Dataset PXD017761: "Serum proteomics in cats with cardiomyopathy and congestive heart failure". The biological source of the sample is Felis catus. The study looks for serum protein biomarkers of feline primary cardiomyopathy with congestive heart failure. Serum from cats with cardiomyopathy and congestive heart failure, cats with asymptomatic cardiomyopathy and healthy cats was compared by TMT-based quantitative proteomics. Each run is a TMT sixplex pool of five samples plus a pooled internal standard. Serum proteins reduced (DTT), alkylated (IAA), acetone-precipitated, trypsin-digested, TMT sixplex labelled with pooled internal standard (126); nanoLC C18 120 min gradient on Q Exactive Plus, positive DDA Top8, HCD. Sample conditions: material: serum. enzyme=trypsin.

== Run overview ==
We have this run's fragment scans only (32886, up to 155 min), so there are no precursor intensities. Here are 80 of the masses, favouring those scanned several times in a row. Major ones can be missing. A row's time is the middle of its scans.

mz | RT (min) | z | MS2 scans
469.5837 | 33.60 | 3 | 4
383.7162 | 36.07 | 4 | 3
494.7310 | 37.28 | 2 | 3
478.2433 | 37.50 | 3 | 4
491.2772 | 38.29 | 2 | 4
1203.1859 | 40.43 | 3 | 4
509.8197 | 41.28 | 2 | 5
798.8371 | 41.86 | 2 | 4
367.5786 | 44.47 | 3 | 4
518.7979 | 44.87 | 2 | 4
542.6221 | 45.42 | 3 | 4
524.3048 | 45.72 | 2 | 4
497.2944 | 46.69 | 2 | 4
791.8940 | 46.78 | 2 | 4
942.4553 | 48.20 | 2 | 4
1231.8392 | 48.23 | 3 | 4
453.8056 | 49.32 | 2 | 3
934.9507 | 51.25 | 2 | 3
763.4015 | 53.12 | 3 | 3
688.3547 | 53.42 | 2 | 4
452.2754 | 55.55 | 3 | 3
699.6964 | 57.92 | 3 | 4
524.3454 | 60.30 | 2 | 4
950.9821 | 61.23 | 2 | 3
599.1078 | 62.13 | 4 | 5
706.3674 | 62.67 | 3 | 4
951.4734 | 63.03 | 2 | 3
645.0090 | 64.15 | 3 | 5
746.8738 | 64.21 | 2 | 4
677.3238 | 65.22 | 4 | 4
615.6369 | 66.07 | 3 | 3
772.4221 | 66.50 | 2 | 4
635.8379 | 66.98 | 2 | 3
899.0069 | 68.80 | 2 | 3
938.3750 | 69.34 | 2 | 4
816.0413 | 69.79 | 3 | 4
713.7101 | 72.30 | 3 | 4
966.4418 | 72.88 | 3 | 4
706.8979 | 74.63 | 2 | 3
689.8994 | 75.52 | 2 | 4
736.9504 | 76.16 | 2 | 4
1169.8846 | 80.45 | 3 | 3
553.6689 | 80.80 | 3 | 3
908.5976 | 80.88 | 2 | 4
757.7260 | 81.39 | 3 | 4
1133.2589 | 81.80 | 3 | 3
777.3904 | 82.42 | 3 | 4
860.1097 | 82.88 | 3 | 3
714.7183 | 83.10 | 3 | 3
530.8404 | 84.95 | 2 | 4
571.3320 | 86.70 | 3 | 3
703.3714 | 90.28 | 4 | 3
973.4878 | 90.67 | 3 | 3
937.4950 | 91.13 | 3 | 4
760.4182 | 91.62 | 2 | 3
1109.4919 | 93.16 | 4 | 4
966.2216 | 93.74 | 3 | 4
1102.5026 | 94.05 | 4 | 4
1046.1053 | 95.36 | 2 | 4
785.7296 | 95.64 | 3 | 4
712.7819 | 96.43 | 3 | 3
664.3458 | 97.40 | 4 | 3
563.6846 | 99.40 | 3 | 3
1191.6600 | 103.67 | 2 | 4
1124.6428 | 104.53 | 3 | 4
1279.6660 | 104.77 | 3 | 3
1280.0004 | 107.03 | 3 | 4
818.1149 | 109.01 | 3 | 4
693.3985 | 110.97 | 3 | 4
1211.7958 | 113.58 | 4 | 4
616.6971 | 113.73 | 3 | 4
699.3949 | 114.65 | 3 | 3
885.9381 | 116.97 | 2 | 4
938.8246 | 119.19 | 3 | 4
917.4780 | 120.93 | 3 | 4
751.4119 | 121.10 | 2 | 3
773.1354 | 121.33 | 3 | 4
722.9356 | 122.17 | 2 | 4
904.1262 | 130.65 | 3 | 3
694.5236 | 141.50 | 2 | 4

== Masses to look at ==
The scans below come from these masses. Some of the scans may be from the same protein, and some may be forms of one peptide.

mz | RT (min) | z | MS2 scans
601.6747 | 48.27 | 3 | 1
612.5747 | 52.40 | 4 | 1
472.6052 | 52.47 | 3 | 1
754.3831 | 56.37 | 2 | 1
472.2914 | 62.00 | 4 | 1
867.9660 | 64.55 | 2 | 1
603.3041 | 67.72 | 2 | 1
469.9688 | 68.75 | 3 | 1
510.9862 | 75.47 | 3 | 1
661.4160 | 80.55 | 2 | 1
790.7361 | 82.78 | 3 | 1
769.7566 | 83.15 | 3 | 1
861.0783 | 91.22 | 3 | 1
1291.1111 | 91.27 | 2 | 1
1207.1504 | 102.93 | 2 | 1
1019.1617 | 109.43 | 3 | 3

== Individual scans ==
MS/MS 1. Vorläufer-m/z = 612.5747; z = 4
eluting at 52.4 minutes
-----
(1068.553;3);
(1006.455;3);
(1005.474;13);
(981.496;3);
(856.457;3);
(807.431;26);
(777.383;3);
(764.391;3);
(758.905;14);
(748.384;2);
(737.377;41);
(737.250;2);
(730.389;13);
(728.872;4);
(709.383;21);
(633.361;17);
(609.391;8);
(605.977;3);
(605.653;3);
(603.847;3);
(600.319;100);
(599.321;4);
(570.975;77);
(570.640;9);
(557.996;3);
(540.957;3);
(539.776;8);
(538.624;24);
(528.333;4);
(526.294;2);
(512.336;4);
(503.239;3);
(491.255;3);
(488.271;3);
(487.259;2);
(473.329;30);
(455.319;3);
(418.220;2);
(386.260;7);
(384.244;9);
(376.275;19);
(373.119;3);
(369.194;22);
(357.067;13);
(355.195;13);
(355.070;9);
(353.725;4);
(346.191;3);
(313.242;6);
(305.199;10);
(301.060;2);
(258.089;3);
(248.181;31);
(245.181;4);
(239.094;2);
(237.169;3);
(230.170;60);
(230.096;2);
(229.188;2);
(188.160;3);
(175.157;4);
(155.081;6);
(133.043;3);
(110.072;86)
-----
Candidates, best first: no peptide assigned

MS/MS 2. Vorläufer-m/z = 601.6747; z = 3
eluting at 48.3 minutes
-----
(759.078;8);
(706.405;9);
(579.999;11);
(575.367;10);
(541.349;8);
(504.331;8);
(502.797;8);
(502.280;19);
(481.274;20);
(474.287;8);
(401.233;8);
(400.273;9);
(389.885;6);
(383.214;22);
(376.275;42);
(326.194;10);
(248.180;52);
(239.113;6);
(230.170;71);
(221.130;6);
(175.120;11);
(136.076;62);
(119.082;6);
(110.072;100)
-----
Candidates, best first:
1. (tmt)-VAHNNLM(ox)AMAQK(tmt) isolated at M+1 (moderate, 80%)
2. (tmt)-VAHNNLMAM(ox)AQK(tmt) isolated at M+1 (very weak, 10%)
Source protein: C4a anaphylatoxin (A0ABI7YU38)
Fragment annotation for the leading candidate: 110.072 = imm H; 230.170 = whole tag; 326.194 = b(4)++; 376.275 = y(1); 383.214 = b(5)++; 400.273 = b(2); 504.331 = y(2); 575.367 = y(3); 579.999 = prec-CH4SO+++; 706.405 = y(4)

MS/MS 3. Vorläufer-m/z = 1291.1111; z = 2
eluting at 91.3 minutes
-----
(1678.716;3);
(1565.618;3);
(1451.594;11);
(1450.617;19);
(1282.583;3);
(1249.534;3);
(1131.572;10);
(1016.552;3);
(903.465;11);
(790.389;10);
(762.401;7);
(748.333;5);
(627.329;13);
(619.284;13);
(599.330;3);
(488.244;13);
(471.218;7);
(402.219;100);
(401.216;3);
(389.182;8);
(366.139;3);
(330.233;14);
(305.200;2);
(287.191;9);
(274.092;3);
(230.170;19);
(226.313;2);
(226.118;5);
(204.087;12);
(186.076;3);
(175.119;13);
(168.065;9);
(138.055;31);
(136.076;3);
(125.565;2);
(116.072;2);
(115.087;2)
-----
Candidates, best first:
1. (tmt)-GDPQYLLDSNSWVEEMPSER (very strong, 99%)
Source protein: C4a anaphylatoxin (A0ABI7YU38)
Fragment annotation: 136.076 = imm Y; 175.119 = y(1); 226.118 = PQ internal; 230.170 = whole tag; 287.191 = b(1); 389.182 = PQY internal; 402.219 = b(2); 471.218 = y(4)-NH3; 488.244 = y(4); 599.330 = a(4); 619.284 = y(5); 627.329 = b(4); 748.333 = y(6); 790.389 = b(5); 903.465 = b(6); 1016.552 = b(7); 1131.572 = b(8); 1249.534 = y(10); 1282.583 = prec-NH3++; 1450.617 = y(12); 1565.618 = y(13); 1678.716 = y(14)

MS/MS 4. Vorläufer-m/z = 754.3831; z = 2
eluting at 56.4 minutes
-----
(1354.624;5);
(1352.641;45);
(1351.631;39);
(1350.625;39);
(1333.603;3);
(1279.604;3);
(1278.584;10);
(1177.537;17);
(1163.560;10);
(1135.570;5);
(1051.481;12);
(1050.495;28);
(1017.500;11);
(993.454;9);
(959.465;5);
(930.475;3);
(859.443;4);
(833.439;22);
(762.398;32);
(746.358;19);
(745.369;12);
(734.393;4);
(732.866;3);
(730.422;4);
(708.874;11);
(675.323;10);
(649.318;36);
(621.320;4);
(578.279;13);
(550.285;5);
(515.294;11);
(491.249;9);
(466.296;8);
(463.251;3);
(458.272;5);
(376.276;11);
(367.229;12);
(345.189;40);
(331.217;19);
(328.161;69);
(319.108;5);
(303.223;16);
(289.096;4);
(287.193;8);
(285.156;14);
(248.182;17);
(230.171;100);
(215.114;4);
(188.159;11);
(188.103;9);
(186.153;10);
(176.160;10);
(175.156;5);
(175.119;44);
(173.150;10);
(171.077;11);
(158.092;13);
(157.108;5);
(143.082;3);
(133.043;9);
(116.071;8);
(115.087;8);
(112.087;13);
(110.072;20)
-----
Candidates, best first:
1. (tmt)-TC(cam)SAIAC(cam)GIP(ox)GR (moderate, 75%)
2. other (very weak, 25%)
Source protein: C-type lectin domain-containing protein (MBL2, A0ABI7Z8N3), if the peptide is right
Fragment annotation: 112.087 = imm R-NH3; 133.043 = imm C(cam); 143.082 = P(ox)G-CO internal; 157.108 = y(1)-H2O; 158.092 = y(1)-NH3; 171.077 = P(ox)G internal; 175.119 = y(1); 215.114 = y(2)-NH3; 230.171 = whole tag; 289.096 = AC(cam)G internal; 303.223 = a(1); 319.108 = C(cam)SA internal; 328.161 = y(3)-NH3; 331.217 = b(1); 345.189 = y(3); 458.272 = y(4); 463.251 = a(2); 491.249 = b(2); 515.294 = y(5); 550.285 = a(3); 578.279 = b(3); 621.320 = a(4); 649.318 = b(4); 675.323 = y(6); 745.369 = prec-H2O++; 746.358 = y(7); 762.398 = b(5); 833.439 = b(6); 859.443 = y(8); 930.475 = y(9); 993.454 = b(7); 1017.500 = y(10); 1050.495 = b(8); 1135.570 = a(9); 1163.560 = b(9); 1177.537 = y(11)

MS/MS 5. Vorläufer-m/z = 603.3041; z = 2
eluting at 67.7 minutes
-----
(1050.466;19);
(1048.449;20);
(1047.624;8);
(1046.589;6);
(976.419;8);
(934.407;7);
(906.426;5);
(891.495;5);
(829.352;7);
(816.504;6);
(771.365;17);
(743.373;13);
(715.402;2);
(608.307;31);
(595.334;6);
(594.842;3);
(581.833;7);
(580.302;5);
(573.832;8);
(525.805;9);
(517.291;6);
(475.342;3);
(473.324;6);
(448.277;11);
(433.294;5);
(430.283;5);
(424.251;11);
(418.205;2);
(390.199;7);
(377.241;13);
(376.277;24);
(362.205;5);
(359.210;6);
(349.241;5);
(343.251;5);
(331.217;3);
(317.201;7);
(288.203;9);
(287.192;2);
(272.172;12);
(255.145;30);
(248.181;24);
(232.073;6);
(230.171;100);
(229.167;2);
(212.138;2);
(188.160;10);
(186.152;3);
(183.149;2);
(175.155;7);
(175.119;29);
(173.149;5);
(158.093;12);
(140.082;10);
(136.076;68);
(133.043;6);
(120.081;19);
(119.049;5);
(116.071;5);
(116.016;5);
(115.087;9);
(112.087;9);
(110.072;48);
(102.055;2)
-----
Candidates, best first:
1. (tmt)-FAC(cam)YYPR (very strong, 99%)
Source protein: C4a anaphylatoxin (A0ABI7YU38)
Fragment annotation: 112.087 = imm R-NH3; 120.081 = imm F; 133.043 = imm C(cam); 136.076 = imm Y; 158.093 = y(1)-NH3; 175.119 = y(1); 230.171 = whole tag; 255.145 = y(2)-NH3; 272.172 = y(2); 349.241 = a(1); 377.241 = b(1); 418.205 = y(3)-NH3; 448.277 = b(2); 608.307 = b(3); 743.373 = a(4); 771.365 = b(4)

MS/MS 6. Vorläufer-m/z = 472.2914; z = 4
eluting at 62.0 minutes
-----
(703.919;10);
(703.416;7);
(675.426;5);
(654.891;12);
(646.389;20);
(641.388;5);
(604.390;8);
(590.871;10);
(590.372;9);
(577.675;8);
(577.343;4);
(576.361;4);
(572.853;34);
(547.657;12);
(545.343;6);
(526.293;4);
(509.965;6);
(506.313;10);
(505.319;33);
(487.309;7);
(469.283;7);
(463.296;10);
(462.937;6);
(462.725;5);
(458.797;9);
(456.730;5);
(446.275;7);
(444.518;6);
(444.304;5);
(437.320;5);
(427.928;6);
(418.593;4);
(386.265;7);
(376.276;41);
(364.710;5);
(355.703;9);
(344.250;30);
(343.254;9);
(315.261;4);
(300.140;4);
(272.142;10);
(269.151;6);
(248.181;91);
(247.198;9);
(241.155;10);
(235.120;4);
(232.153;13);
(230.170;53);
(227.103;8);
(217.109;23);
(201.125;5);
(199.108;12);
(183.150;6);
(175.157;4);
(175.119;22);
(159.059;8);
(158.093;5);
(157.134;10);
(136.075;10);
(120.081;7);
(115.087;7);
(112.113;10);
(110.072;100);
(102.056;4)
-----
Candidates, best first:
1. (tmt)-LK(tmt)SELDHVEK(tmt) isolated at M+1 (very strong, 99%)
Source protein: C-type lectin domain-containing protein (MBL2, A0ABI7Z8N3)
Fragment annotation: 102.056 = imm E; 110.072 = imm H; 230.170 = whole tag; 315.261 = a(1); 343.254 = b(1); 376.276 = y(1); 427.928 = b(7)+++; 458.797 = b(4)++; 487.309 = y(2)-H2O; 505.319 = y(2); 572.853 = b(6)++; 604.390 = y(3); 641.388 = b(7)++

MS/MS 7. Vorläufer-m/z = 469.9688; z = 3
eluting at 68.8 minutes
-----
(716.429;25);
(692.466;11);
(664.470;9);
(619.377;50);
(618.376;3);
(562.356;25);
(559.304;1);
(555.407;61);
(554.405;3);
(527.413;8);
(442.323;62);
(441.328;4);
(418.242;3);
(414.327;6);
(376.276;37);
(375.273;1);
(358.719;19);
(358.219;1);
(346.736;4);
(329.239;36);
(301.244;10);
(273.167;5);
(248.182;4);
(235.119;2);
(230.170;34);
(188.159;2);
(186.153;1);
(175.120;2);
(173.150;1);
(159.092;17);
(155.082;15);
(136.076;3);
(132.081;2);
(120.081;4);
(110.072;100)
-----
Candidates, best first:
1. (tmt)-VIIHPGWK(tmt) (very strong, 99%)
Source protein: Complement C1s (C1S, A0ABI7YR20)
Fragment annotation: 110.072 = imm H; 155.082 = PG internal; 159.092 = imm W; 230.170 = whole tag; 235.119 = HP internal; 273.167 = y(2)-NH3++; 301.244 = a(1); 329.239 = b(1); 346.736 = b(4)++; 358.719 = y(4)++; 376.276 = y(1); 414.327 = a(2); 442.323 = b(2); 527.413 = a(3); 555.407 = b(3); 562.356 = y(2); 619.377 = y(3); 664.470 = a(4); 692.466 = b(4); 716.429 = y(4)

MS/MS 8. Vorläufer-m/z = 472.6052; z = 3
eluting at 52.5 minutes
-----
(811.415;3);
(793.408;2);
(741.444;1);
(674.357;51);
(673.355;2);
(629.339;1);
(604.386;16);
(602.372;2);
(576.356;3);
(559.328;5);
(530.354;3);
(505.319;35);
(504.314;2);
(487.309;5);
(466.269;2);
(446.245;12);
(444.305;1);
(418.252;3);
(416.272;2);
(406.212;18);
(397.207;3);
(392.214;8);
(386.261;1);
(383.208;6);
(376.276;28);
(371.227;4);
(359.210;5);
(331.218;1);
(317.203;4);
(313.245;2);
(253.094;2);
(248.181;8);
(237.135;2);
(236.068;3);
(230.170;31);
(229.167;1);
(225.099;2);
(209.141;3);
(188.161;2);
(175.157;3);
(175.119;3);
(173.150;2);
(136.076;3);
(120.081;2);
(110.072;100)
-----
Candidates, best first:
1. (tmt)-SELDHVEK(tmt) isolated at M+1 (very strong, 99%)
Source protein: C-type lectin domain-containing protein (MBL2, A0ABI7Z8N3)
Fragment annotation: 110.072 = imm H; 209.141 = HV-CO internal; 225.099 = DH-CO internal; 230.170 = whole tag; 237.135 = HV internal; 253.094 = DH internal; 317.203 = b(1); 371.227 = y(4)++; 376.276 = y(1); 397.207 = b(5)-H2O++; 406.212 = b(5)++; 418.252 = a(2); 446.245 = b(2); 466.269 = prec-H2O+++; 487.309 = y(2)-H2O; 505.319 = y(2); 559.328 = b(3); 604.386 = y(3); 674.357 = b(4); 741.444 = y(4); 793.408 = b(5)-H2O; 811.415 = b(5)

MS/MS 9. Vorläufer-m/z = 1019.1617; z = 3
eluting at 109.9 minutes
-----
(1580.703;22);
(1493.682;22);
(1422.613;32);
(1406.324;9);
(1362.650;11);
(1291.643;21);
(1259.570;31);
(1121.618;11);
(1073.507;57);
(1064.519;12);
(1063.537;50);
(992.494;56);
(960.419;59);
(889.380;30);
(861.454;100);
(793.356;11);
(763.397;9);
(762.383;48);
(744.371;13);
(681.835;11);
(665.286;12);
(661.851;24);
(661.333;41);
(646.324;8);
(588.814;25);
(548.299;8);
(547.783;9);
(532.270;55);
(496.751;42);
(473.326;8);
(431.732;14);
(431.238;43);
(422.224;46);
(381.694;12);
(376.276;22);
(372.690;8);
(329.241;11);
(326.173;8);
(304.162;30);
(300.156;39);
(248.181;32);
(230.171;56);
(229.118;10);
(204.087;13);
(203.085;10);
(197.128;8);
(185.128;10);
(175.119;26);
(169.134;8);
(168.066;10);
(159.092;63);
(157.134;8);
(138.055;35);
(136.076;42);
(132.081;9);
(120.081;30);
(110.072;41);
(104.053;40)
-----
Candidates, best first:
1. (tmt)-STQDTVMALDALSAYWIASHTMEER (very strong, 99%)
Source protein: C4a anaphylatoxin (A0ABI7YU38)
Fragment annotation: 104.053 = imm M; 110.072 = imm H; 136.076 = imm Y; 157.134 = AL-CO internal; 159.092 = imm W; 175.119 = y(1); 185.128 = AL internal; 203.085 = MA internal; 229.118 = LD internal; 230.171 = whole tag; 300.156 = ALD internal; 304.162 = y(2); 661.333 = b(4); 665.286 = y(5); 744.371 = b(5)-H2O; 762.383 = b(5); 861.454 = b(6); 889.380 = y(7); 960.419 = y(8); 992.494 = b(7); 1063.537 = b(8); 1073.507 = y(9); 1259.570 = y(10); 1291.643 = b(10); 1493.682 = y(12); 1580.703 = y(13)

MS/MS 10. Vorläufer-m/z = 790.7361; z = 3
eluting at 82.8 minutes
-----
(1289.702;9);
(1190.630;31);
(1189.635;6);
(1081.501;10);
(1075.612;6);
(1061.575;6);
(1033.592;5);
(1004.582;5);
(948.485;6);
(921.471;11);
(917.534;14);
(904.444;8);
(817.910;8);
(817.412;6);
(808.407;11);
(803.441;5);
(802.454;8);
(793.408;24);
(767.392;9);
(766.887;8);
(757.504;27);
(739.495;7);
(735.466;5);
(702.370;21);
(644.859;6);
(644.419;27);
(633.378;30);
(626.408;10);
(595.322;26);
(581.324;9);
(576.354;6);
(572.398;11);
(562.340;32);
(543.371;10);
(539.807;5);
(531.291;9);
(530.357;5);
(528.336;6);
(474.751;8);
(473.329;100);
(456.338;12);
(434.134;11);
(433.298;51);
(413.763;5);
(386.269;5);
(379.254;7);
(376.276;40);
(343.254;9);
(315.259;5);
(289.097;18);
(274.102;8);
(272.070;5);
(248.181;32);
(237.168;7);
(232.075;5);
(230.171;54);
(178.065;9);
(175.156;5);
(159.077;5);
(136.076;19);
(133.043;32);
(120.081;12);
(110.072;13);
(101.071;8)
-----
Candidates, best first:
1. (tmt)-LLSTLC(cam)SADVC(cam)QC(cam)AEGK(tmt) (very strong, 99%)
Source protein: C4a anaphylatoxin (A0ABI7YU38)
Fragment annotation: 101.071 = imm Q; 133.043 = imm C(cam); 159.077 = SA internal; 230.171 = whole tag; 232.075 = C(cam)A internal; 274.102 = SAD internal; 289.097 = C(cam)Q internal; 315.259 = a(1); 343.254 = b(1); 376.276 = y(1); 433.298 = y(2); 434.134 = C(cam)SAD internal; 456.338 = b(2); 543.371 = b(3); 562.340 = y(3); 626.408 = b(4)-H2O; 633.378 = y(4); 644.419 = b(4); 739.495 = b(5)-H2O; 757.504 = b(5); 793.408 = y(5); 904.444 = y(6)-NH3; 917.534 = b(6); 921.471 = y(6); 1075.612 = b(8); 1081.501 = y(7); 1190.630 = b(9); 1289.702 = b(10)

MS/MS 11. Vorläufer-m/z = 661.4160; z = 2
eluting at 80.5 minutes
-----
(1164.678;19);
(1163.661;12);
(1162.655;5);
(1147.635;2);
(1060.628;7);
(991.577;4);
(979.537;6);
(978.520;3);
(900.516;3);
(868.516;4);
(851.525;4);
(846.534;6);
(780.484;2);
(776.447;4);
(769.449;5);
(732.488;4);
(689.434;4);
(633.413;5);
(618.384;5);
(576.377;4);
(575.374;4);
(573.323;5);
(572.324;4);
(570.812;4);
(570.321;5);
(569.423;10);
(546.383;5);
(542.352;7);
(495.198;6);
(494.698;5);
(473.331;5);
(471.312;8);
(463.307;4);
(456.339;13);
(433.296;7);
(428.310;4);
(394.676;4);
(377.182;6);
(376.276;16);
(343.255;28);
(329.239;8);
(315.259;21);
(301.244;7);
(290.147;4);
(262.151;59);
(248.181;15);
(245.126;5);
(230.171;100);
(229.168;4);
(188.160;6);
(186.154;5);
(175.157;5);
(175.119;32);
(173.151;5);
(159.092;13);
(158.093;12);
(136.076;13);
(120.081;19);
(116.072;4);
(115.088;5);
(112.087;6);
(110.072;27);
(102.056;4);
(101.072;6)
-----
Candidates, best first:
1. (tmt)-LQAFSLGK(tmt) (very strong, 99%)
Source protein: C-type lectin domain-containing protein (MBL2, A0ABI7Z8N3)
Fragment annotation: 101.072 = imm Q; 120.081 = imm F; 230.171 = whole tag; 315.259 = a(1); 343.255 = b(1); 376.276 = y(1); 433.296 = y(2); 471.312 = b(2); 542.352 = b(3); 546.383 = y(3); 633.413 = y(4); 776.447 = b(5); 780.484 = y(5); 851.525 = y(6)

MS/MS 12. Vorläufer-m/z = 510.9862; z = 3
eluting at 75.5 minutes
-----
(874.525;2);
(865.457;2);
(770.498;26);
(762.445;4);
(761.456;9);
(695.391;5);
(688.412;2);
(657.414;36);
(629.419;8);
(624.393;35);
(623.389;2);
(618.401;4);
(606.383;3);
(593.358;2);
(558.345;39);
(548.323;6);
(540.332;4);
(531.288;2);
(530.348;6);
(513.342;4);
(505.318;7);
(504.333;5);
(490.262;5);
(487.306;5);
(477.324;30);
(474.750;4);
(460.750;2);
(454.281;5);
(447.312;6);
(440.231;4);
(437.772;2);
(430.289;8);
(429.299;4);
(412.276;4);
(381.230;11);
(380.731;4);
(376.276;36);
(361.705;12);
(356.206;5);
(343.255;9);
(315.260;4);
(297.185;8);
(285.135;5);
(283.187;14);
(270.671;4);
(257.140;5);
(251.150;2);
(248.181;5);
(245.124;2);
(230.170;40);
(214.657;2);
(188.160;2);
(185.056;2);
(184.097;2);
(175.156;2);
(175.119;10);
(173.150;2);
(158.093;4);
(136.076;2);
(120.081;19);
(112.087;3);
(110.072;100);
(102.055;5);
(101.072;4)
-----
Candidates, best first:
1. (tmt)-ISQVLHFTK(tmt) (very strong, 99%)
Source protein: C4a anaphylatoxin (A0ABI7YU38)
Fragment annotation: 101.072 = imm Q; 110.072 = imm H; 120.081 = imm F; 230.170 = whole tag; 251.150 = LH internal; 257.140 = HF-CO internal; 285.135 = HF internal; 315.260 = a(1); 343.255 = b(1); 376.276 = y(1); 381.230 = y(4)++; 412.276 = b(2)-H2O; 430.289 = b(2); 437.772 = y(5)++; 454.281 = b(6)++; 477.324 = y(2); 487.306 = y(6)++; 530.348 = a(3); 540.332 = b(3)-H2O; 558.345 = b(3); 606.383 = y(3)-H2O; 624.393 = y(3); 629.419 = a(4); 657.414 = b(4); 761.456 = y(4); 770.498 = b(5)

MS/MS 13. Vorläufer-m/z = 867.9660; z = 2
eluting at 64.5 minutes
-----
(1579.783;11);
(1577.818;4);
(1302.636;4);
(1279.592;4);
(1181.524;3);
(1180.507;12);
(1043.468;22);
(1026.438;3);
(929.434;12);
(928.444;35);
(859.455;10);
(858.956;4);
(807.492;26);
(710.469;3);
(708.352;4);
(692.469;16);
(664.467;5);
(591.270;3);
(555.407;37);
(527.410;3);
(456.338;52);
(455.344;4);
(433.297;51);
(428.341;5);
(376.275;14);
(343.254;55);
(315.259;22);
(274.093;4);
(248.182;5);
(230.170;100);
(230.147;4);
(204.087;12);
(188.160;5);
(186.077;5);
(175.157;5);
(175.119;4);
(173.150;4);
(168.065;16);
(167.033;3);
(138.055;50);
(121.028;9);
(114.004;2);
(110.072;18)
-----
Candidates, best first:
1. (tmt)-LIVHN(deam)GYC(cam)DGK(tmt) (very strong, 99%)
Source protein: Retinol binding protein 4 (RBP4, M5AXY1)
Fragment annotation: 110.072 = imm H; 230.170 = whole tag; 315.259 = a(1); 343.254 = b(1); 376.275 = y(1); 428.341 = a(2); 433.297 = y(2); 456.338 = b(2); 527.410 = a(3); 555.407 = b(3); 664.467 = a(4); 692.469 = b(4); 708.352 = y(4); 807.492 = b(5); 858.956 = prec-H2O++; 859.455 = prec-NH3++; 928.444 = y(6); 1026.438 = y(7)-NH3; 1043.468 = y(7); 1279.592 = y(9); 1302.636 = b(9)

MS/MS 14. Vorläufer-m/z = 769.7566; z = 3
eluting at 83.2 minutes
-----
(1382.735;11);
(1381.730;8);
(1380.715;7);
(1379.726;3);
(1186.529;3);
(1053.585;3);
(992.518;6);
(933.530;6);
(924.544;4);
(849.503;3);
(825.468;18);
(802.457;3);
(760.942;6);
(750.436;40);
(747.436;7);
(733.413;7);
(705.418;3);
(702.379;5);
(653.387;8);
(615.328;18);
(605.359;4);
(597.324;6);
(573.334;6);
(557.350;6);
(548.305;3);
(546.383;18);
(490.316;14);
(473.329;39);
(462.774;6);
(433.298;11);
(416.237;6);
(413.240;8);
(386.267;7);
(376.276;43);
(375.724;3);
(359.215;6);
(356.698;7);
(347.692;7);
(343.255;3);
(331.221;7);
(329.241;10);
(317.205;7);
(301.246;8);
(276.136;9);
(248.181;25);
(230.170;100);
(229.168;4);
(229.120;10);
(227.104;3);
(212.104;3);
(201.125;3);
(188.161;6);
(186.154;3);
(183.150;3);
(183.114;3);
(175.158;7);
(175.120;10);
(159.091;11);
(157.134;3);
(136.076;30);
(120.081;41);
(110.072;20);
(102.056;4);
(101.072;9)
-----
Candidates, best first:
1. (tmt)-SPNSPIVEEFQVPYNK(tmt) isolated at M+1 (very strong, 99%)
Source protein: Complement C1s (C1S, A0ABI7YR20)
Fragment annotation: 101.072 = imm Q; 102.056 = imm E; 120.081 = imm F; 136.076 = imm Y; 230.170 = whole tag; 317.205 = b(1); 375.724 = y(4)++; 376.276 = y(1); 386.267 = a(2); 490.316 = y(2); 597.324 = b(4)-H2O; 615.328 = b(4); 653.387 = y(3); 733.413 = y(4)-NH3; 750.436 = y(4); 825.468 = b(6); 849.503 = y(5); 924.544 = b(7); 1053.585 = b(8); 1382.735 = y(9)

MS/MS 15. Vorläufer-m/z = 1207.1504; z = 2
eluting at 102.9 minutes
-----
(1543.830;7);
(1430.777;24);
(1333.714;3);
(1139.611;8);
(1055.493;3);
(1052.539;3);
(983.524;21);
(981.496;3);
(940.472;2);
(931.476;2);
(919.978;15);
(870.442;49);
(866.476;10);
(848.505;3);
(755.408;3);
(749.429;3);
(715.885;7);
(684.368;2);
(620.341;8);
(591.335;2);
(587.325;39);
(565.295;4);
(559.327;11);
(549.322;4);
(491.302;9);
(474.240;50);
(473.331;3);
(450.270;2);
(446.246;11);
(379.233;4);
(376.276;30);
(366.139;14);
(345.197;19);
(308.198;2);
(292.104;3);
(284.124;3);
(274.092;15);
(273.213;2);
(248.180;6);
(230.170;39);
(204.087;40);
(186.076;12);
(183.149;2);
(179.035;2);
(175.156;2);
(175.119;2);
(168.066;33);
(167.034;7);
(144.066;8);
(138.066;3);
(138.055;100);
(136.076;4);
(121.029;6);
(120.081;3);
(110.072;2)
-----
Candidates, best first:
1. (tmt)-DELPADLPPLAADFVEDK(tmt) (moderate, 75%)
2. other (very weak, 25%)
Fragment annotation: 120.081 = imm F; 230.170 = whole tag; 284.124 = PAD internal; 308.198 = LPP internal; 345.197 = b(1); 376.276 = y(1); 379.233 = PPLA internal; 446.246 = a(2); 450.270 = PPLAA internal; 474.240 = b(2); 491.302 = y(2); 559.327 = a(3); 565.295 = PPLAAD internal; 587.325 = b(3); 620.341 = y(3); 684.368 = b(4); 715.885 = y(11)++; 755.408 = b(5); 866.476 = y(5); 870.442 = b(6); 981.496 = y(6); 983.524 = b(7); 1052.539 = y(7); 1333.714 = y(10); 1430.777 = y(11); 1543.830 = y(12)

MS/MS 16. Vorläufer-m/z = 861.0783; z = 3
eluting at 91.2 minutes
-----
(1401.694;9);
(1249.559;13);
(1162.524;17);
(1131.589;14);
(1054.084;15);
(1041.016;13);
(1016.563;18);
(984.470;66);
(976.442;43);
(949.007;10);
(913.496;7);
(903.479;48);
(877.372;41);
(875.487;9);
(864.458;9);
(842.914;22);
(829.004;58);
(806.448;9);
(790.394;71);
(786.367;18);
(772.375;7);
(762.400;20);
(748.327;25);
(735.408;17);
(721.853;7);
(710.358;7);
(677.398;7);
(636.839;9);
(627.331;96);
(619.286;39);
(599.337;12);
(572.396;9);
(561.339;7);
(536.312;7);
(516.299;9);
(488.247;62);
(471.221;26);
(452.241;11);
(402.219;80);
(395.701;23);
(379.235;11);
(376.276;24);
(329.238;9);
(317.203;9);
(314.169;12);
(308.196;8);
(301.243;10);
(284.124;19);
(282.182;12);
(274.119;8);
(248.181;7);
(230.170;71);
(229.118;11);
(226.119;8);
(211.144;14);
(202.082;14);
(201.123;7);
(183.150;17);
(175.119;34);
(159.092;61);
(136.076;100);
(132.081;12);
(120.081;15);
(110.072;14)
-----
Same neutral mass as scan 3, in a different charge state and at about the same time. The peaks in common include scan 3's b(6), b(7), b(8), y(1), y(4), y(5), y(6) and y(10).
Candidates, best first:
1. (tmt)-GDPQYLLDSNSWVEEMPSER (very strong, 99%)
Source protein: C4a anaphylatoxin (A0ABI7YU38)
Fragment annotation: 136.076 = imm Y; 159.092 = imm W; 175.119 = y(1); 201.123 = LD-CO internal; 202.082 = SN internal; 226.119 = PQ internal; 229.118 = LD internal; 230.170 = whole tag; 274.119 = SW internal; 402.219 = b(2); 471.221 = y(4)-NH3; 488.247 = y(4); 599.337 = a(4); 619.286 = y(5); 627.331 = b(4); 748.327 = y(6); 762.400 = a(5); 790.394 = b(5); 875.487 = a(6); 877.372 = y(7); 903.479 = b(6); 976.442 = y(8); 1016.563 = b(7); 1131.589 = b(8); 1162.524 = y(9); 1249.559 = y(10); 1401.694 = b(11)-H2O

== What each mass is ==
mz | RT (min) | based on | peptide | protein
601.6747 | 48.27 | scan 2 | (tmt)-VAHNNLM(ox)AMAQK(tmt) isolated at M+1 (site uncertain) | C4a anaphylatoxin (A0ABI7YU38)
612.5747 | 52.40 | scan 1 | unknown | -
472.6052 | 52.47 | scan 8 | (tmt)-SELDHVEK(tmt) isolated at M+1 | MBL2
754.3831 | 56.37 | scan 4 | (tmt)-TC(cam)SAIAC(cam)GIP(ox)GR (uncertain) | MBL2, if the peptide is right
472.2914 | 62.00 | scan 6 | (tmt)-LK(tmt)SELDHVEK(tmt) isolated at M+1 | MBL2
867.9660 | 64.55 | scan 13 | (tmt)-LIVHN(deam)GYC(cam)DGK(tmt) | RBP4
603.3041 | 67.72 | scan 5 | (tmt)-FAC(cam)YYPR | C4a anaphylatoxin (A0ABI7YU38)
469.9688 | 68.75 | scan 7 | (tmt)-VIIHPGWK(tmt) | C1S
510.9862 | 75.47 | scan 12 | (tmt)-ISQVLHFTK(tmt) | C4a anaphylatoxin (A0ABI7YU38)
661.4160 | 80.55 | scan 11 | (tmt)-LQAFSLGK(tmt) | MBL2
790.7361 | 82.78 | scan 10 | (tmt)-LLSTLC(cam)SADVC(cam)QC(cam)AEGK(tmt) | C4a anaphylatoxin (A0ABI7YU38)
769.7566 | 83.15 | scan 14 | (tmt)-SPNSPIVEEFQVPYNK(tmt) isolated at M+1 | C1S
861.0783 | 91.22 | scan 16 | (tmt)-GDPQYLLDSNSWVEEMPSER | C4a anaphylatoxin (A0ABI7YU38)
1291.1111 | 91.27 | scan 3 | (tmt)-GDPQYLLDSNSWVEEMPSER | C4a anaphylatoxin (A0ABI7YU38)
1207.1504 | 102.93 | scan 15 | (tmt)-DELPADLPPLAADFVEDK(tmt) (uncertain) | -
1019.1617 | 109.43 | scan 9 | (tmt)-STQDTVMALDALSAYWIASHTMEER | C4a anaphylatoxin (A0ABI7YU38)

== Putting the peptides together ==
- Scans 2, 3, 5, 9, 10, 12 and 16: 6 peptides of C4a anaphylatoxin (A0ABI7YU38). These scans cover residues 1316-1327, 1405-1429, 1682-1698, 1720-1726, 1751-1759 and 1801-1820 of its 1848 residues.
- Scans 6, 8 and 11: 3 peptides of C-type lectin domain-containing protein (MBL2, A0ABI7Z8N3). These scans cover residues 110-127 of its 243 residues. Scan 4 may belong here too.
- Scans 7 and 14: 2 peptides of Complement C1s (C1S, A0ABI7YR20). These scans cover residues 96-111 and 514-521 of its 695 residues.